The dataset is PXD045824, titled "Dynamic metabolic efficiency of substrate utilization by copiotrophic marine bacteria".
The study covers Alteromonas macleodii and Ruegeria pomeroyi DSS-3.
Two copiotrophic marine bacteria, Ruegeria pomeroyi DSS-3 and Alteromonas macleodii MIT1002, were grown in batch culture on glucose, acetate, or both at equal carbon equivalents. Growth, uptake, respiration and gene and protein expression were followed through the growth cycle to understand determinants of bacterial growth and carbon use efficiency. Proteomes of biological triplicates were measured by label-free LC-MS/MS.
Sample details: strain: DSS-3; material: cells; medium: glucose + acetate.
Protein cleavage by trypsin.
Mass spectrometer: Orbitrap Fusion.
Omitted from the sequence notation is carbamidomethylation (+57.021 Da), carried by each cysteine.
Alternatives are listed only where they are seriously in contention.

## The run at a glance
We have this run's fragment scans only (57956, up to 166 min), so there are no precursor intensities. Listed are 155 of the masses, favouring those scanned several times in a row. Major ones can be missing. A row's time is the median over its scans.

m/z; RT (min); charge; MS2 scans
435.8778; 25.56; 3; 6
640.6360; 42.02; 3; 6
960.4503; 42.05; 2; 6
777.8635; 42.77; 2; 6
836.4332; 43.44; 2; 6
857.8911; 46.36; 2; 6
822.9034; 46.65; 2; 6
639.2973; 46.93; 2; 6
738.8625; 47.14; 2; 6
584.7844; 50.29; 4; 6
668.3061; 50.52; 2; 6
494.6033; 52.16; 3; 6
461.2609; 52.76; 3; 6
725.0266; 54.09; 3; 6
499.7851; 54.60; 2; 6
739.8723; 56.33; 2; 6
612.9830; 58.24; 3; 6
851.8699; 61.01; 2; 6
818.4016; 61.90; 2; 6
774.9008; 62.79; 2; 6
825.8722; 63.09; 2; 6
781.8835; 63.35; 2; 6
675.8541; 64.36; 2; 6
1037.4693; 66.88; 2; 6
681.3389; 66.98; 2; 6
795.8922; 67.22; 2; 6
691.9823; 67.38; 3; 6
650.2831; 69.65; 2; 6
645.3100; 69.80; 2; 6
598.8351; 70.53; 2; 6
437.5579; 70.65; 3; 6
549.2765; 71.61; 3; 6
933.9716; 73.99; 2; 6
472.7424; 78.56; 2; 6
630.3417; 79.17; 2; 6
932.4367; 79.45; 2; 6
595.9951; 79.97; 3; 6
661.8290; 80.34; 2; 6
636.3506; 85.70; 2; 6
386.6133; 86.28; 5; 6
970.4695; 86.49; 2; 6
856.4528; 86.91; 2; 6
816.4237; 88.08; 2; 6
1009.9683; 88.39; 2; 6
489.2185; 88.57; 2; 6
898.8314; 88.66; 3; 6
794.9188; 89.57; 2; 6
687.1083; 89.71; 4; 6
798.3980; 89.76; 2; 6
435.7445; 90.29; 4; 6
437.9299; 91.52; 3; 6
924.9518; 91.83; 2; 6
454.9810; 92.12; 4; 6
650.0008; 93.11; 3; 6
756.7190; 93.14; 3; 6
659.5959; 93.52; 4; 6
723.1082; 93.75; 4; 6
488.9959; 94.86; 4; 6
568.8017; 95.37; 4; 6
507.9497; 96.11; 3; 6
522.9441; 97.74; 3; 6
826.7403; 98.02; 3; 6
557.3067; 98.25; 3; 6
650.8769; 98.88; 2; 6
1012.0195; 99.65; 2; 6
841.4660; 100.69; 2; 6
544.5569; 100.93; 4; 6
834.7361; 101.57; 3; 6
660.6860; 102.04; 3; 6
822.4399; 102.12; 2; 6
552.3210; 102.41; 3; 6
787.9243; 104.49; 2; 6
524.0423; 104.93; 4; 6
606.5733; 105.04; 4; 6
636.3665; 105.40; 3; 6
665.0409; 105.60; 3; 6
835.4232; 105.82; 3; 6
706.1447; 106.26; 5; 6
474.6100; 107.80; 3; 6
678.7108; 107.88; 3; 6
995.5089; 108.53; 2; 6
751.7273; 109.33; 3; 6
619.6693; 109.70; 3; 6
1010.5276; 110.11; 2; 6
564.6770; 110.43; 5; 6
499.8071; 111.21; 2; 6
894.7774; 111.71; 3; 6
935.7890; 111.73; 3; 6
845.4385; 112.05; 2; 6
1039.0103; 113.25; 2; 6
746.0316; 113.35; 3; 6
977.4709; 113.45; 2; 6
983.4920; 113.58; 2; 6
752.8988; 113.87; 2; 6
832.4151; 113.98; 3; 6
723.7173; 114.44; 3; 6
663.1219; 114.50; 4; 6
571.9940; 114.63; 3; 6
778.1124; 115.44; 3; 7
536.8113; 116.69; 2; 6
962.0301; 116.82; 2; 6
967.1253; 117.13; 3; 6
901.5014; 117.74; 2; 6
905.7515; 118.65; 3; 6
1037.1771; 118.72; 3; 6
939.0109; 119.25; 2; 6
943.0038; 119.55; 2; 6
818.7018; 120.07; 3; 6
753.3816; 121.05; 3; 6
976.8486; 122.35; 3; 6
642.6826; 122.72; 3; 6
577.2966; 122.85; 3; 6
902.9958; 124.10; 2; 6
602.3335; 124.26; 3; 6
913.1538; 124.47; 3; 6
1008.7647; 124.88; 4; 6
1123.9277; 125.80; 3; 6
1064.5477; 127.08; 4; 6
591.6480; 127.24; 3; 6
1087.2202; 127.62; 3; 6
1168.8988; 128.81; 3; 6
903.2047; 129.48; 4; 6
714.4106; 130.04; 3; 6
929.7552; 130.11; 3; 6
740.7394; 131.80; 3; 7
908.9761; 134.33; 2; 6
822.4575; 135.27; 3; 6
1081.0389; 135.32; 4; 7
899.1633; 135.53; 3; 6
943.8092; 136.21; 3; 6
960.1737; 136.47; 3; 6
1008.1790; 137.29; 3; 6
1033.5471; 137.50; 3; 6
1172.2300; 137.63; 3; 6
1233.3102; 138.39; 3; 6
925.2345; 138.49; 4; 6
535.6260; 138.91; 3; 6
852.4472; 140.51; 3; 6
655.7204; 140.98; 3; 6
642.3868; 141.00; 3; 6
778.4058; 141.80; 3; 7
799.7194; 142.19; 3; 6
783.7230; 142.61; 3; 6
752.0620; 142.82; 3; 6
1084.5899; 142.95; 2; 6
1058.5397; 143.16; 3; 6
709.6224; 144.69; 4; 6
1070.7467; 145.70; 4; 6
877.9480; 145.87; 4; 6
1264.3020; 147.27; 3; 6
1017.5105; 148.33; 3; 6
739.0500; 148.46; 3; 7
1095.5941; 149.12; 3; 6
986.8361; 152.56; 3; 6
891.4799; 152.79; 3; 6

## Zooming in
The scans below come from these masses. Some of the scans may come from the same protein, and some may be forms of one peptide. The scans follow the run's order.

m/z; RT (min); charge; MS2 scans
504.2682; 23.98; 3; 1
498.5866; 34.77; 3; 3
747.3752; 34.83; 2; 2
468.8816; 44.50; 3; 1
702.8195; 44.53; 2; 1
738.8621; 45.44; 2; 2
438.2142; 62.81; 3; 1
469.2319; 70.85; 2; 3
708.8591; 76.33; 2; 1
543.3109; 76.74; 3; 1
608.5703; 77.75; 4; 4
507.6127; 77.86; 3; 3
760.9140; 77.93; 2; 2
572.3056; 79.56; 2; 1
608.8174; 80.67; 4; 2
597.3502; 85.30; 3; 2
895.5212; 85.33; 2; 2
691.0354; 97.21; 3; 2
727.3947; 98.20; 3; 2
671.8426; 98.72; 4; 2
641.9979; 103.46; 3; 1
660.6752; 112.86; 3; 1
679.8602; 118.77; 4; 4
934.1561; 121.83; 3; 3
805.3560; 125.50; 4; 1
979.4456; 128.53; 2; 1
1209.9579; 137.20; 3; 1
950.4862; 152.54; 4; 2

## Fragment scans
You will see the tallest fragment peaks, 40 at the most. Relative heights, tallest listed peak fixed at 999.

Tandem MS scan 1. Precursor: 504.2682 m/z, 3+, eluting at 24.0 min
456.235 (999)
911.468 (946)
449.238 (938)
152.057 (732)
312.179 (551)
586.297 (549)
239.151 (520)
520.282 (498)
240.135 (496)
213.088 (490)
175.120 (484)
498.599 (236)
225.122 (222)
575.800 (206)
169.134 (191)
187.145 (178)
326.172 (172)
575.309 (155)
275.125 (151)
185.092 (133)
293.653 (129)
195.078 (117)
Explained peaks: 175.120 (y1 +R) | 312.179 (y2 +H) | 449.238 (y3 +H) | 225.122 (y3 2+) | 586.297 (y4 +H) | 293.653 (y4 2+) | 911.468 (y7 +PVE) | 456.235 (y7 2+) | 520.282 (y8 2+ +K) | 575.309 (y9-H2O 2+) | 575.800 (y9-NH3 2+) | 213.088 (b2-H2O) | 326.172 (b3-H2O) | 275.125 (internal-HH)
Ranked matches:
- ETIQKPVEHHHR: 0.99
From: Elongation factor G (SPO3533, Q5LMN0)

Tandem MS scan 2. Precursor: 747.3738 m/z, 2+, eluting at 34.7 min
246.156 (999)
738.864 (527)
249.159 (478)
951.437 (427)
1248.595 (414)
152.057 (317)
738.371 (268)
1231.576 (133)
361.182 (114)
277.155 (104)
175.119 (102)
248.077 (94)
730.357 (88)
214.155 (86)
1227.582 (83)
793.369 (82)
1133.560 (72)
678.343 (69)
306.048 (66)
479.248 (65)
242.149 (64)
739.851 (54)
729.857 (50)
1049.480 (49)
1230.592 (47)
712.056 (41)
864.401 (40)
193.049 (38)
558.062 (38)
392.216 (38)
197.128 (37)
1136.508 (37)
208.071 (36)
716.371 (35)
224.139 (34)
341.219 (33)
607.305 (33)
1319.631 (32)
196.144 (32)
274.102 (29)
Explained peaks: 175.119 (y1 +R) | 246.156 (y2 +A) | 361.182 (y3 +D) | 242.149 (b2 +QL) | 341.219 (b3 +V) | 1133.560 (b10) | 1248.595 (b11 +D) | 1319.631 (b12 +A) | 951.437 (y8-H2O) | 1049.480 (y9-NH3) | 1136.508 (y10-NH3) | 224.139 (b2-H2O) | 716.371 (b7-NH3) | 1230.592 (b11-H2O) | 1231.576 (b11-NH3) | 214.155 (a2) | 738.371 (prec-H2O 2+) | 738.864 (prec-NH3 2+)
Ranked matches:
- QLVSPAHERDDAR: 0.90
From: Elongation factor G (SPO3533, Q5LMN0)

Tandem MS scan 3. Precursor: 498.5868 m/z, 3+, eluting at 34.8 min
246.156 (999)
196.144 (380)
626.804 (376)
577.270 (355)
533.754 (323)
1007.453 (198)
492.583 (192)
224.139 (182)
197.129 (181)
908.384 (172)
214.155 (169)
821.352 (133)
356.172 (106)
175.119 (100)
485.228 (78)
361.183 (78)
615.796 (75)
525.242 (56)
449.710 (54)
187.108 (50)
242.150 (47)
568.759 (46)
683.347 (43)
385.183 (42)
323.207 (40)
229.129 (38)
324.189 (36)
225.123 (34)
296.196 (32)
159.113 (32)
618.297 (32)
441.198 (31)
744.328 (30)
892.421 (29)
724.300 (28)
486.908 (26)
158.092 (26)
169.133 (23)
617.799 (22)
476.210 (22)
The same neutral mass as scan 2, in a different charge state and at about the same time. Recurring here: that scan's b2, y1, y2 and y3.
Explained peaks: 175.119 (y1 +R) | 246.156 (y2 +A) | 361.183 (y3 +D) | 476.210 (y4 +D) | 449.710 (y7 2+ +HER) | 485.228 (y8 2+ +A) | 533.754 (y9 2+ +P) | 577.270 (y10 2+ +S) | 385.183 (y10 3+) | 626.804 (y11 2+ +V) | 683.347 (y12 2+ +L) | 242.150 (b2 +QL) | 158.092 (y1-NH3) | 229.129 (y2-NH3) | 744.328 (y6-NH3) | 441.198 (y7-NH3 2+) | 525.242 (y9-NH3 2+) | 568.759 (y10-NH3 2+) | 617.799 (y11-H2O 2+) | 618.297 (y11-NH3 2+) | 224.139 (b2-H2O) | 225.123 (b2-NH3) | 323.207 (b3-H2O) | 324.189 (b3-NH3) | 615.796 (b11-H2O 2+) | 214.155 (a2) | 492.583 (prec-H2O 3+) | 159.113 (internal-VS-CO) | 187.108 (internal-VS)
Ranked matches:
- QLVSPAHERDDAR: 0.99
From: Elongation factor G (SPO3533, Q5LMN0)

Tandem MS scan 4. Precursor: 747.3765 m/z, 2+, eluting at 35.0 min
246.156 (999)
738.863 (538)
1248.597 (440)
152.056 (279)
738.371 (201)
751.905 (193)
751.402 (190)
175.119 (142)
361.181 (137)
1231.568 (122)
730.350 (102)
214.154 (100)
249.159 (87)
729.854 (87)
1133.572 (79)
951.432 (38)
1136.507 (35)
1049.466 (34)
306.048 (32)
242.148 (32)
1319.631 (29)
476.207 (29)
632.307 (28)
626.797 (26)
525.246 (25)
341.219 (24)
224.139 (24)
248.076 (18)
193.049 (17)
The same neutral mass as scan 3, at another charge and at about the same time. Recurring here: that scan's b2, y1, y2, y3, y4 and y11 2+.
Explained peaks: 175.119 (y1 +R) | 246.156 (y2 +A) | 361.181 (y3 +D) | 476.207 (y4 +D) | 632.307 (y5 +R) | 626.797 (y11 2+) | 242.148 (b2 +QL) | 341.219 (b3 +V) | 1133.572 (b10) | 1248.597 (b11 +D) | 1319.631 (b12 +A) | 951.432 (y8-H2O) | 1049.466 (y9-NH3) | 525.246 (y9-NH3 2+) | 1136.507 (y10-NH3) | 224.139 (b2-H2O) | 1231.568 (b11-NH3) | 214.154 (a2) | 738.371 (prec-H2O 2+) | 738.863 (prec-NH3 2+)
Ranked matches:
- QLVSPAHERDDAR: 0.99
From: Elongation factor G (SPO3533, Q5LMN0)

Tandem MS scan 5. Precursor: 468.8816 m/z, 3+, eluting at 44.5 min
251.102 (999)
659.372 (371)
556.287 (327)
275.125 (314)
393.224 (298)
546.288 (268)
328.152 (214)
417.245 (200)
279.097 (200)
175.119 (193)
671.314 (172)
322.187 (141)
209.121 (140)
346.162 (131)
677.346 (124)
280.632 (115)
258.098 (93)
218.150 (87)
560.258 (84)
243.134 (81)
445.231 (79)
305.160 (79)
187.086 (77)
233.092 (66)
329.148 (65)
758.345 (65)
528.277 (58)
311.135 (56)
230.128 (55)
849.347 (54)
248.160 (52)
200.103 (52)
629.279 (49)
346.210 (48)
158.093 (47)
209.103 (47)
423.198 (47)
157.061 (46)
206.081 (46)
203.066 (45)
Explained peaks: 175.119 (y1 +R) | 322.187 (y2 +F) | 393.224 (y3 +A) | 556.287 (y4 +Y) | 671.314 (y5 +D) | 758.345 (y6 +S) | 423.198 (y11 3+) | 275.125 (b2 +HH) | 346.162 (b3 +A) | 445.231 (b4 +V) | 560.258 (b5 +D) | 280.632 (b5 2+) | 849.347 (b8 +SSD) | 158.093 (y1-NH3) | 305.160 (y2-NH3) | 328.152 (b3-H2O) | 629.279 (b6-H2O) | 203.066 (internal-DS) | 209.103 (internal-HA)
Ranked matches:
- HHAVDSSDYAFR: 0.99
From: Elongation factor G (SPO3533, Q5LMN0)
Apparently also in the isolation window: DYLEAQAK, 2+, precursor 469.23. Ions: 218.150 (y2) | 279.097 (b2) | 346.210 (y3) | 417.245 (y4) | 546.288 (y5) | 659.372 (y6)

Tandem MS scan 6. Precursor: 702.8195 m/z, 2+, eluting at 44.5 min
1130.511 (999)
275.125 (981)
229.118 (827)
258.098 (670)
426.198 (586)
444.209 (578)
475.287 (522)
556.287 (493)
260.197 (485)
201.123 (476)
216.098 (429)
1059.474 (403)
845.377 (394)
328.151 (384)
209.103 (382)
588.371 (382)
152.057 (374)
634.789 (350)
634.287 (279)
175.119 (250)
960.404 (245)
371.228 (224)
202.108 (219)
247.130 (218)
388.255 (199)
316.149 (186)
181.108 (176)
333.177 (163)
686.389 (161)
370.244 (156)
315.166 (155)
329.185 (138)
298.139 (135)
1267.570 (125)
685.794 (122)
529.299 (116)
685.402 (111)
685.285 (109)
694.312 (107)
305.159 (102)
The same neutral mass as scan 5, in a different charge state and at about the same time. Recurring here: scan 5's b2, y1 and y4.
Explained peaks: 175.119 (y1 +R) | 556.287 (y4 +YAF) | 845.377 (y7 +SSD) | 960.404 (y8 +D) | 1059.474 (y9 +V) | 1130.511 (y10 +A) | 1267.570 (y11 +H) | 634.287 (y11 2+) | 275.125 (b2 +HH) | 305.159 (y2-NH3) | 328.151 (b3-H2O) | 247.130 (a2) | 634.789 (y11 2+ isotope)
Ranked matches:
- HHAVDSSDYAFR: 0.99
From: Elongation factor G (SPO3533, Q5LMN0)

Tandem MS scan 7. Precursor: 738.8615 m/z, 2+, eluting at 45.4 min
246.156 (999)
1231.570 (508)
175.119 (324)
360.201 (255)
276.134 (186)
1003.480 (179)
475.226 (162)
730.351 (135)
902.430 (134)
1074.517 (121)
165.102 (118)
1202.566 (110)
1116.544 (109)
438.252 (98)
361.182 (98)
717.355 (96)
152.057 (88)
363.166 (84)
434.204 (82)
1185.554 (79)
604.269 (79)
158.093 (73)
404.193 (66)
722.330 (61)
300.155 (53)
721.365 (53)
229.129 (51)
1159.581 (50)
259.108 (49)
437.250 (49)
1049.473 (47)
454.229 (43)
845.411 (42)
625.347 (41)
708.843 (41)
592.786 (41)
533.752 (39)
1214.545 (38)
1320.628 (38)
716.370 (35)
Relative to scan 2, this peptide measures about 17.02 Da lighter. Shared peaks include that scan's y1, y2 and y3. Moved by the same mass: that scan's b10 to 1116.544, b11 to 1231.570.
Explained peaks: 175.119 (y1 +R) | 246.156 (y2 +A) | 361.182 (y3 +D) | 533.752 (y9 2+) | 716.370 (b7) | 845.411 (b8 +E) | 1116.544 (b10 +RD) | 1231.570 (b11 +D) | 158.093 (y1-NH3) | 229.129 (y2-NH3) | 1049.473 (y9-NH3) | 1214.545 (b11-NH3) | 730.351 (prec-NH3 2+)
Ranked matches:
- (-17.03)-QLVSPAHERDDAR: 0.99
From: Elongation factor G (SPO3533, Q5LMN0)
Apparently also in the isolation window: FQQATGQLENNAR, 2+, precursor 738.86. Ions: 276.134 (b2) | 360.201 (y3) | 404.193 (b3) | 475.226 (b4) | 1003.480 (b9)

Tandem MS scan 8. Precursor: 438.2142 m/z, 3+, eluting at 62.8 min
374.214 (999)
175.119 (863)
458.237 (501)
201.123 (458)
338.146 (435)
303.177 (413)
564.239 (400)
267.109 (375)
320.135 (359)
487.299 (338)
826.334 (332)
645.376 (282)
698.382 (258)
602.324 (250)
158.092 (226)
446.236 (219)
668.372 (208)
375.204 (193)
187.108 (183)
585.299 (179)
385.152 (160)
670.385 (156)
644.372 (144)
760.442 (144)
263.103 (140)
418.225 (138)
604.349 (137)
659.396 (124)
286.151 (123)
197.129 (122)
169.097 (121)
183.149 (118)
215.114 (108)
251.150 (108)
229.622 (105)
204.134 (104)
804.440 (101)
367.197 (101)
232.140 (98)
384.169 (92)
Explained peaks: 175.119 (y1 +R) | 232.140 (y2 +G) | 303.177 (y3 +A) | 374.214 (y4 +A) | 487.299 (y5 +I) | 602.324 (y6 +D) | 375.204 (y7 2+ +F) | 267.109 (b2 +HE) | 338.146 (b3 +A) | 564.239 (b5 +PE) | 826.334 (b7 +FD) | 158.092 (y1-NH3) | 215.114 (y2-NH3) | 286.151 (y3-NH3) | 585.299 (y6-NH3) | 320.135 (b3-H2O) | 169.097 (internal-AP) | 263.103 (internal-FD)
Ranked matches:
- HEAPEFDIAAGR: 0.99
From: Elongation factor G (SPO3533, Q5LMN0)

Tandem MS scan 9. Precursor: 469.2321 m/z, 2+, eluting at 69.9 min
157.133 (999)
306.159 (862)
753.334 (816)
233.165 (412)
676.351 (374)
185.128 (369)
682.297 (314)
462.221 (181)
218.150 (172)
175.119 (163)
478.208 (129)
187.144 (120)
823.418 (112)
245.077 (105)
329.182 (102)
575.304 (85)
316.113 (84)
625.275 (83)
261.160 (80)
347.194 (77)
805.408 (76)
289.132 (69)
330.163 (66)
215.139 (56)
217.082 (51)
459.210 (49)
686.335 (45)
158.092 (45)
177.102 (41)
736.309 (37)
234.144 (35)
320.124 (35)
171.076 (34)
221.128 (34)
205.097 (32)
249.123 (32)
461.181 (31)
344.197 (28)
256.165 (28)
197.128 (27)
Explained peaks: 175.119 (y1 +R) | 306.159 (y2 +M) | 478.208 (y4 +GD) | 625.275 (y5 +F) | 682.297 (y6 +G) | 753.334 (y7 +A) | 185.128 (b2 +AI) | 256.165 (b3 +A) | 158.092 (y1-NH3) | 289.132 (y2-NH3) | 461.181 (y4-NH3) | 736.309 (y7-NH3) | 157.133 (a2) | 177.102 (internal-GF-CO) | 205.097 (internal-GF) | 320.124 (internal-FGD)
Ranked matches:
- AIAGFGDMR: 0.99
From: Elongation factor G (SPO3533, Q5LMN0)
Apparently also in the isolation window: LFTIDEAK, 2+, precursor 468.76. Ions: 218.150 (y2) | 261.160 (b2) | 347.194 (y3) | 462.221 (y4) | 575.304 (y5) | 676.351 (y6) | 823.418 (y7)

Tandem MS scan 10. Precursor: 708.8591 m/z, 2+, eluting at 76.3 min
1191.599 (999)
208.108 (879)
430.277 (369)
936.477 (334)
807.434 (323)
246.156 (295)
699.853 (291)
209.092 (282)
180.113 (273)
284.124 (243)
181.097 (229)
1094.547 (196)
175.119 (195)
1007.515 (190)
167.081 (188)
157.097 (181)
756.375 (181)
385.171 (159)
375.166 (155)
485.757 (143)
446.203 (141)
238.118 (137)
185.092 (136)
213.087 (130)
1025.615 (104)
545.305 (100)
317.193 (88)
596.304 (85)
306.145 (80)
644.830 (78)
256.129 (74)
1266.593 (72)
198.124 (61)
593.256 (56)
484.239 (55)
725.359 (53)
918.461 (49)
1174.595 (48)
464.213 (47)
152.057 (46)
Explained peaks: 175.119 (y1 +R) | 246.156 (y2 +A) | 317.193 (y3 +A) | 430.277 (y4 +L) | 545.305 (y5 +D) | 807.434 (y7 +VY) | 936.477 (y8 +E) | 1007.515 (y9 +A) | 1094.547 (y10 +S) | 1191.599 (y11 +P) | 596.304 (y11 2+) | 644.830 (y12 2+ +P) | 918.461 (y8-H2O) | 208.108 (b2-H2O) | 209.092 (b2-NH3) | 306.145 (b3-NH3) | 464.213 (b5-NH3) | 593.256 (b6-NH3) | 198.124 (a2) | 699.853 (prec-H2O 2+) | 157.097 (internal-PS-CO) | 167.081 (internal-PS-H2O) | 185.092 (internal-PS) | 238.118 (internal-PSA-H2O) | 256.129 (internal-PSA) | 385.171 (internal-PSAE) | 484.239 (internal-PSAEV)
Ranked matches:
- QPPSAEVYDLAAR: 0.99
From: Elongation factor G (SPO3533, Q5LMN0)

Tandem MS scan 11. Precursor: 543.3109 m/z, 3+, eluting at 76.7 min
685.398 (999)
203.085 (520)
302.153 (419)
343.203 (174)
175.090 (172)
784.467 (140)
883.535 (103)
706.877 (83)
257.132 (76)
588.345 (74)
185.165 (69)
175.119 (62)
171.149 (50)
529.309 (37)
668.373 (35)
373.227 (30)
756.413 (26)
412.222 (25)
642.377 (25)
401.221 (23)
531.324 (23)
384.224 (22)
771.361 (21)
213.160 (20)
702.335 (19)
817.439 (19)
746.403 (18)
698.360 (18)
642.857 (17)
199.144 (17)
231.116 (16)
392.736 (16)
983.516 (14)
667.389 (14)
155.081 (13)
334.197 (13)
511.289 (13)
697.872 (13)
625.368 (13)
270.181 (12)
Explained peaks: 175.119 (y1 +R) | 529.309 (y5) | 706.877 (y12 2+) | 756.413 (y13 2+ +V) | 213.160 (b2 +LV) | 983.516 (b8) | 625.368 (y6-NH3) | 697.872 (y12-H2O 2+) | 698.360 (y12-NH3 2+) | 185.165 (a2)
Ranked matches:
- LVELQREDLPSVAR via the M+3 peak: 0.70
- anything else: 0.30
From: AAA+ ATPase domain-containing protein (SPO2680, Q5LQ16), if the peptide is right

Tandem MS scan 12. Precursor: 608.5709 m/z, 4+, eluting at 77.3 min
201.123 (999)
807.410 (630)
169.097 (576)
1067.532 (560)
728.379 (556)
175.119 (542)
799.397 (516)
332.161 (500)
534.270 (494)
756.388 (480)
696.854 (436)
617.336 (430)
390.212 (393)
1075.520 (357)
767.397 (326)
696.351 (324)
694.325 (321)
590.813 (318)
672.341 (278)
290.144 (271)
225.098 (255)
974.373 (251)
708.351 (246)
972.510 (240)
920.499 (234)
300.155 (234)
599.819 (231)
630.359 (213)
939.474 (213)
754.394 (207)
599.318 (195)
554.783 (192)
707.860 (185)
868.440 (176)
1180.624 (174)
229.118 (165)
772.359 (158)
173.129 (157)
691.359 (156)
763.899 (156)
Explained peaks: 175.119 (y1 +R) | 617.336 (y6) | 754.394 (y7 +H) | 868.440 (y8 +N) | 939.474 (y9 +A) | 1067.532 (y11 +GA) | 534.270 (y11 2+) | 1180.624 (y12 +L) | 590.813 (y12 2+) | 672.341 (y13 2+ +Y) | 707.860 (y14 2+ +A) | 756.388 (y15 2+ +P) | 694.325 (b6) | 807.410 (b7 +L) | 920.499 (b8 +I) | 169.097 (b2-H2O) | 332.161 (internal-PAY)
Ranked matches:
- VSQNHQLIPAYLGAANHGNGLTR: 0.99
From: Elongation factor G (SPO3533, Q5LMN0)

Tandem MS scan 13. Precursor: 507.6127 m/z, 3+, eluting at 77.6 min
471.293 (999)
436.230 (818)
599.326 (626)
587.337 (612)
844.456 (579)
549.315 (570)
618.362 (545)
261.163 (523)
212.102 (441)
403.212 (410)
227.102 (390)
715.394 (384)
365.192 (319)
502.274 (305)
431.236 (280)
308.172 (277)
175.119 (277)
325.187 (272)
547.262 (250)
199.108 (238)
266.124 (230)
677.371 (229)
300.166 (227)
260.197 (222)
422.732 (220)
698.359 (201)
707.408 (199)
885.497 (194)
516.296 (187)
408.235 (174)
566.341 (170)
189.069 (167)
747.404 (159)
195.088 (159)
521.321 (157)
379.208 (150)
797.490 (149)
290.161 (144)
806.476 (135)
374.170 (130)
Explained peaks: 260.197 (y2 +LK) | 471.293 (y4 +PN) | 618.362 (y5 +F) | 747.404 (y6 +E) | 844.456 (y7 +P) | 422.732 (y7 2+) | 308.172 (b3 +AVH) | 365.192 (b4 +G) | 436.230 (b5 +A) | 549.315 (b6 +L) | 677.371 (b7 +Q) | 290.161 (b3-H2O) | 408.235 (a5) | 521.321 (a6) | 195.088 (internal-HG) | 199.108 (internal-PE-CO) | 212.102 (internal-PN) | 227.102 (internal-PE) | 266.124 (internal-HGA) | 325.187 (internal-PNL) | 374.170 (internal-PEF) | 379.208 (internal-HGAL)
Ranked matches:
- AVHGALQPEFPNLK: 0.99
From: AAA+ ATPase domain-containing protein (SPO2680, Q5LQ16)

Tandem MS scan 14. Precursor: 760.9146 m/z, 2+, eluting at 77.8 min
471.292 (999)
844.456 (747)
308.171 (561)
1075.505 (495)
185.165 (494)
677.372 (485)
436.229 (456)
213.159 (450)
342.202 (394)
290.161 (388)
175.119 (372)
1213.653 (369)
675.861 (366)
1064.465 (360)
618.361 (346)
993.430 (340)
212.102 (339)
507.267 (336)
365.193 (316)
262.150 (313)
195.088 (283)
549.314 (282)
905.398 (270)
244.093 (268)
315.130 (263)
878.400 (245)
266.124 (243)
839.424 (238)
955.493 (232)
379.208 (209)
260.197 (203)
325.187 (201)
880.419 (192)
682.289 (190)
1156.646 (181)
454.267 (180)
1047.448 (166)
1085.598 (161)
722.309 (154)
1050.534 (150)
The same neutral mass as scan 13, at another charge and at about the same time. Recurring here: that scan's b4, b5, b6, b7, y2, y4, y5 and y7.
Explained peaks: 260.197 (y2 +LK) | 471.292 (y4 +PN) | 618.361 (y5 +F) | 844.456 (y7 +PE) | 1085.598 (y9 +LQ) | 1156.646 (y10 +A) | 1213.653 (y11 +G) | 675.861 (y12 2+ +H) | 308.171 (b3 +AVH) | 365.193 (b4 +G) | 436.229 (b5 +A) | 549.314 (b6 +L) | 677.372 (b7 +Q) | 1050.534 (b10 +PEF) | 454.267 (y4-NH3) | 955.493 (y8-NH3) | 290.161 (b3-H2O) | 195.088 (internal-HG) | 212.102 (internal-PN) | 266.124 (internal-HGA) | 325.187 (internal-PNL) | 379.208 (internal-HGAL)
Ranked matches:
- AVHGALQPEFPNLK: 0.99
From: AAA+ ATPase domain-containing protein (SPO2680, Q5LQ16)

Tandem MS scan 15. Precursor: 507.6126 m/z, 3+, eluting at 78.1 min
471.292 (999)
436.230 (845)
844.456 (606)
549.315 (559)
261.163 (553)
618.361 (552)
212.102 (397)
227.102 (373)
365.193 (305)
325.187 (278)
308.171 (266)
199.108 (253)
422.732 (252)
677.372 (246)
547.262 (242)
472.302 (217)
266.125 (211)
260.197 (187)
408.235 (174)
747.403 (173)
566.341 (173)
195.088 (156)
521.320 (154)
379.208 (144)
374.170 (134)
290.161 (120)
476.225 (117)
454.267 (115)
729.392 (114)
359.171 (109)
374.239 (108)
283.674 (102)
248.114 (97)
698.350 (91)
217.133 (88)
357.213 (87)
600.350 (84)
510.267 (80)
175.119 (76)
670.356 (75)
Same precursor as scan 13. Recurring here: scan 13's b6, b7, y2, y4, y5, y6, y7 and y7 2+.
Explained peaks: 260.197 (y2 +LK) | 374.239 (y3 +N) | 471.292 (y4 +P) | 618.361 (y5 +F) | 747.403 (y6 +E) | 844.456 (y7 +P) | 422.732 (y7 2+) | 308.171 (b3 +AVH) | 365.193 (b4 +G) | 436.230 (b5 +A) | 549.315 (b6 +L) | 677.372 (b7 +Q) | 357.213 (y3-NH3) | 454.267 (y4-NH3) | 729.392 (y6-H2O) | 290.161 (b3-H2O) | 408.235 (a5) | 521.320 (a6) | 195.088 (internal-HG) | 199.108 (internal-PE-CO) | 212.102 (internal-PN) | 227.102 (internal-PE) | 266.125 (internal-HGA) | 325.187 (internal-PNL) | 359.171 (internal-FPN) | 374.170 (internal-PEF) | 379.208 (internal-HGAL) | 698.350 (internal-PEFPNL)
Ranked matches:
- AVHGALQPEFPNLK: 0.99
From: AAA+ ATPase domain-containing protein (SPO2680, Q5LQ16)

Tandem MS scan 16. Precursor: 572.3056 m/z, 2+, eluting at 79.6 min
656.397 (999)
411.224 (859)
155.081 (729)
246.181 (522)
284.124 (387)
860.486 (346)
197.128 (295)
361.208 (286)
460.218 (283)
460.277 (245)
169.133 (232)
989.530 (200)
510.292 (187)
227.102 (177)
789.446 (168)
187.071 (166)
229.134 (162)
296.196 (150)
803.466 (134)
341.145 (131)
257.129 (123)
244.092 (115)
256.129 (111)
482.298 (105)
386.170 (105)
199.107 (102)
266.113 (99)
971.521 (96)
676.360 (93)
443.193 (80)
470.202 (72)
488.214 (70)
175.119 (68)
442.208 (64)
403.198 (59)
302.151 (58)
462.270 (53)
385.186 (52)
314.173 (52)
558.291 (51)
Explained peaks: 246.181 (y2 +VK) | 361.208 (y3 +D) | 460.277 (y4 +V) | 656.397 (y6 +PV) | 803.466 (y7 +F) | 860.486 (y8 +G) | 989.530 (y9 +E) | 155.081 (b2 +GP) | 284.124 (b3 +E) | 341.145 (b4 +G) | 488.214 (b5 +F) | 971.521 (y9-H2O) | 266.113 (b3-H2O) | 470.202 (b5-H2O) | 256.129 (a3) | 460.218 (a5) | 169.133 (internal-PV-CO) | 187.071 (internal-EG) | 197.128 (internal-PV) | 199.107 (internal-PE-CO) | 227.102 (internal-PE) | 296.196 (internal-PVV) | 302.151 (internal-GFP) | 314.173 (internal-VVD) | 411.224 (internal-PVVD) | 510.292 (internal-PVVDV)
Ranked matches:
- GPEGFPVVDVK: 0.99
From: Elongation factor G (SPO3533, Q5LMN0)

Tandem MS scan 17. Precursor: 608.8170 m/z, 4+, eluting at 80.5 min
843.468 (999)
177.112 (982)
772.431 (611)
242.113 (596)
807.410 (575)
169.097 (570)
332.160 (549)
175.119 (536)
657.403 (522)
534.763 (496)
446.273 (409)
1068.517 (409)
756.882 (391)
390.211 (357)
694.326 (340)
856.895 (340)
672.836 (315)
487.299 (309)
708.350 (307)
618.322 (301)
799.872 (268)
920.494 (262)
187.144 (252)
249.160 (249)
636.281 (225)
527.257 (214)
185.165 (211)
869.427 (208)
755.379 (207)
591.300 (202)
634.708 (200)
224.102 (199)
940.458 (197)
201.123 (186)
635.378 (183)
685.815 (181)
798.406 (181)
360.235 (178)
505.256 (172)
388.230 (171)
Against scan 12, this peptide measures about 0.98 Da heavier. The peaks in common include that scan's b6, b7, b8 and y1. Shifted by that mass: that scan's y6 to 618.322, y7 to 755.379, y8 to 869.427, y9 to 940.458, y11 to 1068.517.
Explained peaks: 175.119 (y1 +R) | 446.273 (y4 +GLT) | 618.322 (y6 +GN(+0.98)) | 755.379 (y7 +H) | 869.427 (y8 +N) | 940.458 (y9 +A) | 1068.517 (y11 +GA) | 534.763 (y11 2+) | 591.300 (y12 2+ +L) | 672.836 (y13 2+ +Y) | 708.350 (y14 2+ +A) | 756.882 (y15 2+ +P) | 694.326 (b6) | 807.410 (b7 +L) | 920.494 (b8 +I) | 169.097 (b2-H2O) | 332.160 (internal-PAY)
Ranked matches:
- VSQNHQLIPAYLGAANHGN(+0.98)GLTR: 0.98
From: Elongation factor G (SPO3533, Q5LMN0)

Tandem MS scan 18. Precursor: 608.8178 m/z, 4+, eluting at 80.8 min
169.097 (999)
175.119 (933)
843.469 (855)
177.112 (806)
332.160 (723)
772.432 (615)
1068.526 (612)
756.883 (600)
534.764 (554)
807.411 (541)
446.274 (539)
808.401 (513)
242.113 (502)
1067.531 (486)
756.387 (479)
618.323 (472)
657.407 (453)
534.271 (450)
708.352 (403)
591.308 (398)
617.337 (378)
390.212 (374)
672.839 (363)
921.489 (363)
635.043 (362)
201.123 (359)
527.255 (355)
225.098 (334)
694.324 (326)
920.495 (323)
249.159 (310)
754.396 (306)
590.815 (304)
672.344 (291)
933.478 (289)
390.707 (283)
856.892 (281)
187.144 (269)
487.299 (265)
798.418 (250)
Explained peaks: 175.119 (y1 +R) | 446.274 (y4 +GLT) | 617.337 (y6 +GN) | 754.396 (y7 +H) | 1068.526 (y11) | 534.764 (y11 2+) | 591.308 (y12 2+ +L) | 672.839 (y13 2+ +Y) | 708.352 (y14 2+ +A) | 756.883 (y15 2+ +P) | 694.324 (b6) | 807.411 (b7 +L) | 920.495 (b8 +I) | 169.097 (b2-H2O) | 332.160 (internal-PAY)
Ranked matches:
- VSQNHQLIPAYLGAAN(+0.98)HGNGLTR: 0.35
- VSQNHQLIPAYLGAANHGN(+0.98)GLTR: 0.15
- VSQNHQLIPAYLGAANHGNGLTR via the M+1 peak: 0.10
- anything else: 0.40
From: Elongation factor G (SPO3533, Q5LMN0), if the peptide is right

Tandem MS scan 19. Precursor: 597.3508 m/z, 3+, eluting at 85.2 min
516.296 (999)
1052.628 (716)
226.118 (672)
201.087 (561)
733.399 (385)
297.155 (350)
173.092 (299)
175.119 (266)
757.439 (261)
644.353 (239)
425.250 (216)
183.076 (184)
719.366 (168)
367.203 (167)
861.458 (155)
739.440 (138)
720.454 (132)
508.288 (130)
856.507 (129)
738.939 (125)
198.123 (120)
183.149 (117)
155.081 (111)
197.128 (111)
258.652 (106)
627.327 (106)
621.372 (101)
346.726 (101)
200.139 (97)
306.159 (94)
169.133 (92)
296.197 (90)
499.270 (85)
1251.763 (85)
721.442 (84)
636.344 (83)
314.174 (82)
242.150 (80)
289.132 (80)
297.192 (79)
Explained peaks: 175.119 (y1 +R) | 306.159 (y2 +M) | 516.296 (y4 +PI) | 258.652 (y4 2+) | 644.353 (y5 +Q) | 757.439 (y6 +L) | 856.507 (y7 +V) | 1052.628 (y9 +PV) | 1251.763 (y11 +AK) | 738.939 (y13 2+ +PQ) | 201.087 (b2 +EA) | 314.174 (b3 +L) | 289.132 (y2-NH3) | 499.270 (y4-NH3) | 627.327 (y5-NH3) | 183.076 (b2-H2O) | 173.092 (a2) | 169.133 (internal-PV-CO) | 197.128 (internal-PV) | 198.123 (internal-PQ-CO) | 200.139 (internal-AK) | 226.118 (internal-PQ) | 242.150 (internal-LQ) | 296.197 (internal-PVV) | 297.155 (internal-PQA) | 297.192 (internal-AKP) | 425.250 (internal-PQAK) | 621.372 (internal-PQAKPV) | 739.440 (y13 2+ isotope)
Ranked matches:
- EALPQAKPVVLQPIMR: 0.99
From: Elongation factor G (SPO3533, Q5LMN0)
Apparently also in the isolation window: EFKVEANIGAPQVAYR, 3+, precursor 597.98. Ions: 508.288 (y4) | 636.344 (y5) | 733.399 (y6) | 861.458 (y8)

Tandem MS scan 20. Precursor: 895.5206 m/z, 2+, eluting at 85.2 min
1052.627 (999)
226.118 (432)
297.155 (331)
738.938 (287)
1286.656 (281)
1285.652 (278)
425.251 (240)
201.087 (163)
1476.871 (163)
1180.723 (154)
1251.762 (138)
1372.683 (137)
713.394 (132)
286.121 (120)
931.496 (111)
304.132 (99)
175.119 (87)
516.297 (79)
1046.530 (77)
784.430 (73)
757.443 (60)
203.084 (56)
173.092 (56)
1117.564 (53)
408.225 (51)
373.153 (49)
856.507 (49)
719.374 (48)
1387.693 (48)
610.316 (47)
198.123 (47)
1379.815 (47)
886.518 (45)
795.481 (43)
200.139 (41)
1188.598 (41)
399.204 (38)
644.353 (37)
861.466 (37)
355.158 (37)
Same neutral mass as scan 19, at another charge and at about the same time. The peaks in common include scan 19's y1, y4, y5, y6, y7, y9, y11 and y13 2+.
Explained peaks: 175.119 (y1 +R) | 516.297 (y4 +PIM) | 644.353 (y5 +Q) | 757.443 (y6 +L) | 856.507 (y7 +V) | 1052.627 (y9 +PV) | 1180.723 (y10 +K) | 1251.762 (y11 +A) | 1379.815 (y12 +Q) | 1476.871 (y13 +P) | 738.938 (y13 2+) | 795.481 (y14 2+ +L) | 201.087 (b2 +EA) | 610.316 (b6) | 173.092 (a2) | 886.518 (prec-H2O 2+) | 198.123 (internal-PQ-CO) | 200.139 (internal-AK) | 226.118 (internal-PQ) | 297.155 (internal-PQA) | 425.251 (internal-PQAK)
Ranked matches:
- EALPQAKPVVLQPIMR: 0.99
From: Elongation factor G (SPO3533, Q5LMN0)

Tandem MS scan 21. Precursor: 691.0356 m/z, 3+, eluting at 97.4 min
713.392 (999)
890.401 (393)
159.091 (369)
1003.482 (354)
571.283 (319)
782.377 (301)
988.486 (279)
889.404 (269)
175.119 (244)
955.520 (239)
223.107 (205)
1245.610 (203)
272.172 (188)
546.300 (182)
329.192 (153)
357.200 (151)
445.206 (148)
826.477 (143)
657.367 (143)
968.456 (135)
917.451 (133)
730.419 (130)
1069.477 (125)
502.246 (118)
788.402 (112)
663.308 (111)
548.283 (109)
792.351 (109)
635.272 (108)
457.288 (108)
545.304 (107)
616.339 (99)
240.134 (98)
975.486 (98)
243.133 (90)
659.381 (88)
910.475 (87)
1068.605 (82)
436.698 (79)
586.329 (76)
Explained peaks: 175.119 (y1 +R) | 545.304 (y5) | 616.339 (y6 +A) | 713.392 (y7 +P) | 357.200 (y7 2+) | 826.477 (y8 +L) | 955.520 (y9 +E) | 1068.605 (y10 +I) | 635.272 (b5) | 890.401 (b8 +PSA) | 1003.482 (b9 +L) | 502.246 (b9 2+) | 1245.610 (b11 +IE) | 436.698 (b8-H2O 2+) | 975.486 (a9) | 240.134 (internal-PAA) | 243.133 (internal-IE)
Ranked matches:
- YREGEPSALIELPAAAVER: 0.90
From: Elongation factor G (SPO3533, Q5LMN0)

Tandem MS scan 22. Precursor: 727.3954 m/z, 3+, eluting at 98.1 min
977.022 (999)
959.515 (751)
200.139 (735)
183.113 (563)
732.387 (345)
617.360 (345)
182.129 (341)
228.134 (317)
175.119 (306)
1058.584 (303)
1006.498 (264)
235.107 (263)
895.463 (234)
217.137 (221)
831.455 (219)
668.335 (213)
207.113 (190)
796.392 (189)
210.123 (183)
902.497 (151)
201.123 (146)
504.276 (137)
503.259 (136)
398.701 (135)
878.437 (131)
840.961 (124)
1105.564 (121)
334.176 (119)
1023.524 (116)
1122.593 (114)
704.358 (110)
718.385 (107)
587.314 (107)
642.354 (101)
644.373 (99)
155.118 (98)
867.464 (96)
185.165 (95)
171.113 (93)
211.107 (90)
Explained peaks: 175.119 (y1 +R) | 504.276 (y4 +ISE) | 617.360 (y5 +L) | 732.387 (y6 +D) | 831.455 (y7 +V) | 902.497 (y8 +A) | 959.515 (y9 +G) | 1058.584 (y10 +V) | 977.022 (y18 2+) | 228.134 (b2 +QV) | 895.463 (b8) | 1023.524 (b9 +Q) | 1122.593 (b10 +V) | 210.123 (b2-H2O) | 211.107 (b2-NH3) | 878.437 (b8-NH3) | 1006.498 (b9-NH3) | 503.259 (b9-H2O 2+) | 1105.564 (b10-NH3) | 200.139 (a2) | 867.464 (a8) | 171.113 (internal-AV) | 183.113 (internal-IS-H2O) | 201.123 (internal-IS) | 668.335 (internal-PIREGD)
Ranked matches:
- QVPIREGDQVVGAVDLISER: 0.99
From: Elongation factor G (SPO3533, Q5LMN0)

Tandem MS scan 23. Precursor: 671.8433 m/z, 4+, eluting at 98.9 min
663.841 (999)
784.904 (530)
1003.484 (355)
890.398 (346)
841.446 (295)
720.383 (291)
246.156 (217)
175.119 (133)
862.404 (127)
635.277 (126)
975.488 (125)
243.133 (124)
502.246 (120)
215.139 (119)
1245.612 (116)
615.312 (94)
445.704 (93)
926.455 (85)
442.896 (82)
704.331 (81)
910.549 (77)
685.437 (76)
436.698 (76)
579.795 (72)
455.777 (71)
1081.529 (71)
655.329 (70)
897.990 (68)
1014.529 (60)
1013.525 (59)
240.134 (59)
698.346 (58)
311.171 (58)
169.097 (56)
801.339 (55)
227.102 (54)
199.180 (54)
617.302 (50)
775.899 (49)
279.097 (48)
Compared with scan 21, this peptide measures about 613.26 Da heavier. The peaks in common include scan 21's b5, b8, b9, b9 2+, b11 and y1. Moved by the same mass, divided by the ion's charge: scan 21's y7 2+ to 663.841 (y12 2+ here).
Explained peaks: 175.119 (y1 +R) | 246.156 (y2 +A) | 579.795 (y10 2+) | 615.312 (y11 2+ +A) | 663.841 (y12 2+ +P) | 442.896 (y12 3+) | 720.383 (y13 2+ +L) | 784.904 (y14 2+ +E) | 841.446 (y15 2+ +I) | 897.990 (y16 2+ +L) | 635.277 (b5) | 890.398 (b8 +PSA) | 445.704 (b8 2+) | 1003.484 (b9 +L) | 502.246 (b9 2+) | 1245.612 (b11 +IE) | 655.329 (y12-NH3 2+) | 775.899 (y14-H2O 2+) | 436.698 (b8-H2O 2+) | 862.404 (a8) | 975.488 (a9) | 169.097 (internal-PA) | 215.139 (internal-IE-CO) | 227.102 (internal-EP) | 240.134 (internal-PAA) | 243.133 (internal-IE) | 311.171 (internal-PAAA)
Ranked matches:
- YREGEPSALIELPAAAVEREQEAR: 0.90
From: Elongation factor G (SPO3533, Q5LMN0)

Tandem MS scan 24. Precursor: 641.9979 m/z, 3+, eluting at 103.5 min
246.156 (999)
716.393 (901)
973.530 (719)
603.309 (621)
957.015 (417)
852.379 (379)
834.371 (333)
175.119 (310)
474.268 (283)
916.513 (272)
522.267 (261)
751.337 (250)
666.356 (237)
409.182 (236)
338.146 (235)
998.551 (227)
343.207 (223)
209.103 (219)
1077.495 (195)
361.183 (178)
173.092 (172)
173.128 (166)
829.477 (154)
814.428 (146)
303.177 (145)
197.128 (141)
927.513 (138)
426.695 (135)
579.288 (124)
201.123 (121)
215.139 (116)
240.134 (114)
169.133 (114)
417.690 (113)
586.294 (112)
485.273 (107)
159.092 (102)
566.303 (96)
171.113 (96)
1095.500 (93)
Explained peaks: 175.119 (y1 +R) | 246.156 (y2 +A) | 361.183 (y3 +D) | 474.268 (y4 +L) | 603.309 (y5 +E) | 716.393 (y6 +L) | 829.477 (y7 +L) | 916.513 (y8 +S) | 973.530 (y9 +G) | 209.103 (b2 +AH) | 338.146 (b3 +E) | 409.182 (b4 +A) | 522.267 (b5 +L) | 579.288 (b6 +G) | 751.337 (b8 +GD) | 852.379 (b9 +T) | 426.695 (b9 2+) | 1095.500 (b12 +VGS) | 834.371 (b9-H2O) | 417.690 (b9-H2O 2+) | 1077.495 (b12-H2O) | 171.113 (internal-LG) | 173.128 (internal-TV-CO) | 201.123 (internal-TV)
Ranked matches:
- AHEALGGDTVGSLLELDAR: 0.99
From: Elongation factor G (SPO3533, Q5LMN0)

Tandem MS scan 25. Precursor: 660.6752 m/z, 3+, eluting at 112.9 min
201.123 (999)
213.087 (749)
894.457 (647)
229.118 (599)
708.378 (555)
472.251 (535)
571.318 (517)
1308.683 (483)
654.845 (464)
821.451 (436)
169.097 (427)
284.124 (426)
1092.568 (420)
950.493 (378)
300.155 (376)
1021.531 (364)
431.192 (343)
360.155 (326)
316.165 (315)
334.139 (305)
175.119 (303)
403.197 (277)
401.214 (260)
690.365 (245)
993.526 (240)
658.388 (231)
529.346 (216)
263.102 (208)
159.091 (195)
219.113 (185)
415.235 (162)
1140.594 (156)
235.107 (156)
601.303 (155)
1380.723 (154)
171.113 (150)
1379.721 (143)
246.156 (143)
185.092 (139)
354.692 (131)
Explained peaks: 175.119 (y1 +R) | 401.214 (y3 +PE) | 472.251 (y4 +A) | 571.318 (y5 +V) | 708.378 (y6 +H) | 354.692 (y6 2+) | 894.457 (y7 +W) | 993.526 (y8 +V) | 1140.594 (y9 +F) | 1308.683 (y11 +PA) | 654.845 (y11 2+) | 1379.721 (y12 +A) | 690.365 (y12 2+) | 169.097 (b2 +AP) | 284.124 (b3 +D) | 431.192 (b4 +F) | 601.303 (b6 +AV) | 403.197 (a4) | 171.113 (internal-AV) | 185.092 (internal-PD-CO) | 213.087 (internal-PD) | 219.113 (internal-FA) | 235.107 (internal-DF-CO) | 263.102 (internal-DF) | 316.165 (internal-PAF) | 334.139 (internal-DFA) | 360.155 (internal-PDF) | 415.235 (internal-PAFV) | 159.091 (immonium W) | 1380.723 (y12 isotope)
Ranked matches:
- APDFAVAPAFVWHVAPER: 0.99
From: AAA+ ATPase domain-containing protein (SPO2680, Q5LQ16)

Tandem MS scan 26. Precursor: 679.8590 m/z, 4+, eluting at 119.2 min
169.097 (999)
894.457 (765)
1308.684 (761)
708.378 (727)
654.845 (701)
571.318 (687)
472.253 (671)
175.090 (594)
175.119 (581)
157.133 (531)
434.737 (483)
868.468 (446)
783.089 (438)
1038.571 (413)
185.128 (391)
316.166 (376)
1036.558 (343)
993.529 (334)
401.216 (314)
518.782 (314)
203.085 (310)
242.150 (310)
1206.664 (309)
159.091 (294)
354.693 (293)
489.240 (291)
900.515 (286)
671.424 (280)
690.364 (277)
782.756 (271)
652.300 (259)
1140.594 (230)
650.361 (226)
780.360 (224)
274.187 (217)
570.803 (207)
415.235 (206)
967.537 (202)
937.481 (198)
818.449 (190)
Relative to scan 25, the neutral mass is about 736.40 Da heavier. The peaks in common include that scan's y6, y6 2+, y7, y8, y9, y11, y11 2+ and y12 2+.
Explained peaks: 175.119 (y1 +R) | 401.216 (y3 +PE) | 472.253 (y4 +A) | 571.318 (y5 +V) | 708.378 (y6 +H) | 354.693 (y6 2+) | 894.457 (y7 +W) | 993.529 (y8 +V) | 1140.594 (y9 +F) | 570.803 (y9 2+) | 1308.684 (y11 +PA) | 654.845 (y11 2+) | 690.364 (y12 2+ +A) | 782.756 (y21 3+) | 203.085 (b2 +MA) | 175.090 (a2) | 169.097 (internal-AP) | 242.150 (internal-AVA) | 316.166 (internal-PAF) | 415.235 (internal-PAFV) | 650.361 (internal-PLRAPD) | 159.091 (immonium W) | 783.089 (y21 3+ isotope)
Ranked matches:
- MAPAPLRAPDFAVAPAFVWHVAPER: 0.99
From: AAA+ ATPase domain-containing protein (SPO2680, Q5LQ16)

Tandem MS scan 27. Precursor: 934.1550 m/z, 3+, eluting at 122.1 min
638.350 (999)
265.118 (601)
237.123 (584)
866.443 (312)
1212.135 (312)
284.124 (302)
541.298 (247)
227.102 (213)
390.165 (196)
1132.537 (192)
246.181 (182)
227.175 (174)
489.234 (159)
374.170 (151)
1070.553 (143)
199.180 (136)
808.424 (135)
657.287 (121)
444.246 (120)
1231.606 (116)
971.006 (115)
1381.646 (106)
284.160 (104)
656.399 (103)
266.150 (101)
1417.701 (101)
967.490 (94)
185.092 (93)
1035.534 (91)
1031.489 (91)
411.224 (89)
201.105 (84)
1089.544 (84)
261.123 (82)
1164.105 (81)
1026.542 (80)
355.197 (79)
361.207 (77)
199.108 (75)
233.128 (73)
Against scan 16, this peptide measures about 1656.85 Da heavier. Recurring here: that scan's y2, y3 and y6.
Explained peaks: 246.181 (y2 +VK) | 361.207 (y3 +D) | 656.399 (y6 +PVV) | 1070.553 (y21 2+) | 1212.135 (y24 2+ +PSV) | 808.424 (y24 3+) | 265.118 (b2 +TY) | 237.123 (a2) | 266.150 (internal-PSV-H2O) | 284.124 (internal-GPE) | 284.160 (internal-PSV) | 355.197 (internal-PSVA) | 411.224 (internal-PVVD)
Ranked matches:
- TYIPSVAQGAEEALARGPEGFPVVDVK: 0.90
From: Elongation factor G (SPO3533, Q5LMN0)
Apparently also in the isolation window: ILLSEPYEVPEFPADMTPMPPPEAK, 3+, precursor 933.46. Ions: 227.175 (b2) | 444.246 (y4) | 541.298 (y5) | 638.350 (y6) | 866.443 (y8) | 967.490 (y9) | 1381.646 (y13)

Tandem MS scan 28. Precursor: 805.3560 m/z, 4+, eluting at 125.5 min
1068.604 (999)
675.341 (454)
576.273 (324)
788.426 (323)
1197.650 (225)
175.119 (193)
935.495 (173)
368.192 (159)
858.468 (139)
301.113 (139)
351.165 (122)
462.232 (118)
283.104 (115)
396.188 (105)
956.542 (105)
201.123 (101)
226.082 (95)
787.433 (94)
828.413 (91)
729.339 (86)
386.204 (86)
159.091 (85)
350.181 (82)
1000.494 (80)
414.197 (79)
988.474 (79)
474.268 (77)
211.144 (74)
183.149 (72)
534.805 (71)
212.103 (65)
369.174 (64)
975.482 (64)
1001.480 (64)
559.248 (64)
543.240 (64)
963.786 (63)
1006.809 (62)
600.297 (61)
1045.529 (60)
Explained peaks: none made
Ranked matches: unknown
A peptide near this m/z would explain some peaks: ENGLEPLAEAILADR, 2+, precursor 805.92. Ions: 175.119 (y1) | 301.113 (b3) | 414.197 (b4) | 474.268 (y4) | 543.240 (b5) | 787.433 (y7) | 858.468 (y8) | 1068.604 (y10) | 1197.650 (y11)

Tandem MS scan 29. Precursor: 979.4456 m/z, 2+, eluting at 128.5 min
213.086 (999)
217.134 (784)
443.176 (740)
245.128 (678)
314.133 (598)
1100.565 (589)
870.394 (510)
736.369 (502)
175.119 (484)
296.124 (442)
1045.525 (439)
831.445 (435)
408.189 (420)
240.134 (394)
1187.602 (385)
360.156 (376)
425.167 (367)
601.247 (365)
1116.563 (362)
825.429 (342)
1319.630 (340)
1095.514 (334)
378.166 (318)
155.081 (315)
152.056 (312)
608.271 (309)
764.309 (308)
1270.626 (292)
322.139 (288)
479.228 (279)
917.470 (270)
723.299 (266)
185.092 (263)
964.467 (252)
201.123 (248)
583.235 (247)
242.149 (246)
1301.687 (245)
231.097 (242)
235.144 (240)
Explained peaks: none made
Ranked matches: unassigned

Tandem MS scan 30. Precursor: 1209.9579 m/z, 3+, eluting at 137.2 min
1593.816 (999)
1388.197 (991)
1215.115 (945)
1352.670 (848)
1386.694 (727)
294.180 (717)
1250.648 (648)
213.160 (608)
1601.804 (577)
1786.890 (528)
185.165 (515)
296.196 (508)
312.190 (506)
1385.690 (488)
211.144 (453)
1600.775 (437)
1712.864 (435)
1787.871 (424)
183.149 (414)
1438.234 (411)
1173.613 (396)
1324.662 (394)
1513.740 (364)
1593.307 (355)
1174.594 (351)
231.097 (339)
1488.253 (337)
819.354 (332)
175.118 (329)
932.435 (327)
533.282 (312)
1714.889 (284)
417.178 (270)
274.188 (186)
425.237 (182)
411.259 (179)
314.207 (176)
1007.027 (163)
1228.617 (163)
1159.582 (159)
Explained peaks: 175.118 (y1 +R) | 819.354 (y7) | 932.435 (y8 +I) | 1173.613 (y10 +KI) | 1385.690 (y12 +PD) | 1513.740 (y14 +GA) | 1600.775 (y15 +S) | 1786.890 (y17 +SV) | 1007.027 (y19 2+ +LL) | 1215.115 (y23 2+) | 1250.648 (y24 2+ +A) | 1352.670 (y26 2+ +GF) | 1388.197 (y27 2+ +A) | 1488.253 (y29 2+ +TV) | 1593.307 (y31 2+ +PI) | 213.160 (b2 +IV) | 314.207 (b3 +T) | 296.196 (b3-H2O) | 425.237 (b4-H2O) | 185.165 (a2) | 183.149 (internal-PI-CO) | 211.144 (internal-PI) | 231.097 (internal-TE) | 294.180 (internal-PIT-H2O) | 312.190 (internal-PIT) | 411.259 (internal-PITV) | 417.178 (internal-PFGD) | 1386.694 (y12 isotope) | 1593.816 (y31 2+ isotope)
Ranked matches:
- IVTEPITVAGFAPFGDLLSVSGAPDKIINQGQCGR: 0.90
From: Ureidoglycolate hydrolase (allA, Q5LV29)

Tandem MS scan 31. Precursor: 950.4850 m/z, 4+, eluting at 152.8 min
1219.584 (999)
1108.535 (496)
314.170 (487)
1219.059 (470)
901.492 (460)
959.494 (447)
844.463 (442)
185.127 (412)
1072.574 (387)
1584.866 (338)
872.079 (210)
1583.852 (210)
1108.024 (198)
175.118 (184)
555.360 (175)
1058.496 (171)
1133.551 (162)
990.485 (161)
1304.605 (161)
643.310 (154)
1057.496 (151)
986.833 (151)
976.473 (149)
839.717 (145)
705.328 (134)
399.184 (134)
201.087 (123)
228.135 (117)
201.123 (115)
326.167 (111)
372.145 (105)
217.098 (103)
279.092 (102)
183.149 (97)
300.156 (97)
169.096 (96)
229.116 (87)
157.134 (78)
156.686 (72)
Explained peaks: none made
Ranked matches: no peptide assigned

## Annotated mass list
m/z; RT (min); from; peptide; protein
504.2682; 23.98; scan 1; ETIQKPVEHHHR; Elongation factor G (Q5LMN0)
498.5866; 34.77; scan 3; QLVSPAHERDDAR; Elongation factor G (Q5LMN0)
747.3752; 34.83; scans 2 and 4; QLVSPAHERDDAR; Elongation factor G (Q5LMN0)
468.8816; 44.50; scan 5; HHAVDSSDYAFR; Elongation factor G (Q5LMN0)
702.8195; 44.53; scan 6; HHAVDSSDYAFR; Elongation factor G (Q5LMN0)
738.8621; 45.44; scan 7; (-17.03)-QLVSPAHERDDAR; Elongation factor G (Q5LMN0)
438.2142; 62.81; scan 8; HEAPEFDIAAGR; Elongation factor G (Q5LMN0)
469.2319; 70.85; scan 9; AIAGFGDMR; Elongation factor G (Q5LMN0)
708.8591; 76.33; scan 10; QPPSAEVYDLAAR; Elongation factor G (Q5LMN0)
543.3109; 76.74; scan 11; LVELQREDLPSVAR via the M+3 peak (uncertain); AAA+ ATPase domain-containing protein (Q5LQ16), if the peptide is right
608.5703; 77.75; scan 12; VSQNHQLIPAYLGAANHGNGLTR; Elongation factor G (Q5LMN0)
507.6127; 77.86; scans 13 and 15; AVHGALQPEFPNLK; AAA+ ATPase domain-containing protein (Q5LQ16)
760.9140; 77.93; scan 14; AVHGALQPEFPNLK; AAA+ ATPase domain-containing protein (Q5LQ16)
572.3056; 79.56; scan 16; GPEGFPVVDVK; Elongation factor G (Q5LMN0)
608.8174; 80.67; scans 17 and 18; VSQNHQLIPAYLGAANHGN(+0.98)GLTR; Elongation factor G (Q5LMN0)
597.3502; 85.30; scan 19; EALPQAKPVVLQPIMR; Elongation factor G (Q5LMN0)
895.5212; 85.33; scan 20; EALPQAKPVVLQPIMR; Elongation factor G (Q5LMN0)
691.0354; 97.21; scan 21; YREGEPSALIELPAAAVER; Elongation factor G (Q5LMN0)
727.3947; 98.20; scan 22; QVPIREGDQVVGAVDLISER; Elongation factor G (Q5LMN0)
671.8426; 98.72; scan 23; YREGEPSALIELPAAAVEREQEAR; Elongation factor G (Q5LMN0)
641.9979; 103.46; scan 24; AHEALGGDTVGSLLELDAR; Elongation factor G (Q5LMN0)
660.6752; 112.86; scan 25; APDFAVAPAFVWHVAPER; AAA+ ATPase domain-containing protein (Q5LQ16)
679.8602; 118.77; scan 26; MAPAPLRAPDFAVAPAFVWHVAPER; AAA+ ATPase domain-containing protein (Q5LQ16)
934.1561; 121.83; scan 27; TYIPSVAQGAEEALARGPEGFPVVDVK; Elongation factor G (Q5LMN0)
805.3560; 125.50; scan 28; no label; -
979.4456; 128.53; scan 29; no label; -
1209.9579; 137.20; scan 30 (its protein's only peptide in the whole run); IVTEPITVAGFAPFGDLLSVSGAPDKIINQGQCGR; allA (rests on one peptide)
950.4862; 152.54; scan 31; no label; -

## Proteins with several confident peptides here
- Scans 1, 2, 3, 4, 5, 6, 7, 8, 9, 10, 12, 16, 17, 19, 20, 21, 22, 23, 24 and 27: 14 peptides of Elongation factor G (SPO3533, Q5LMN0). These scans cover residues 161-180, 184-207, 230-265, 272-283, 292-300, 318-336, 383-395, 457-468, 509-535, 543-554 and 563-578 of its 668 residues. Scan 18 may belong here too.
- Scans 13, 14, 15, 25 and 26: 3 peptides of AAA+ ATPase domain-containing protein (SPO2680, Q5LQ16). These scans cover residues 16-40 and 97-110 of its 280 residues. Scan 11 may belong here too.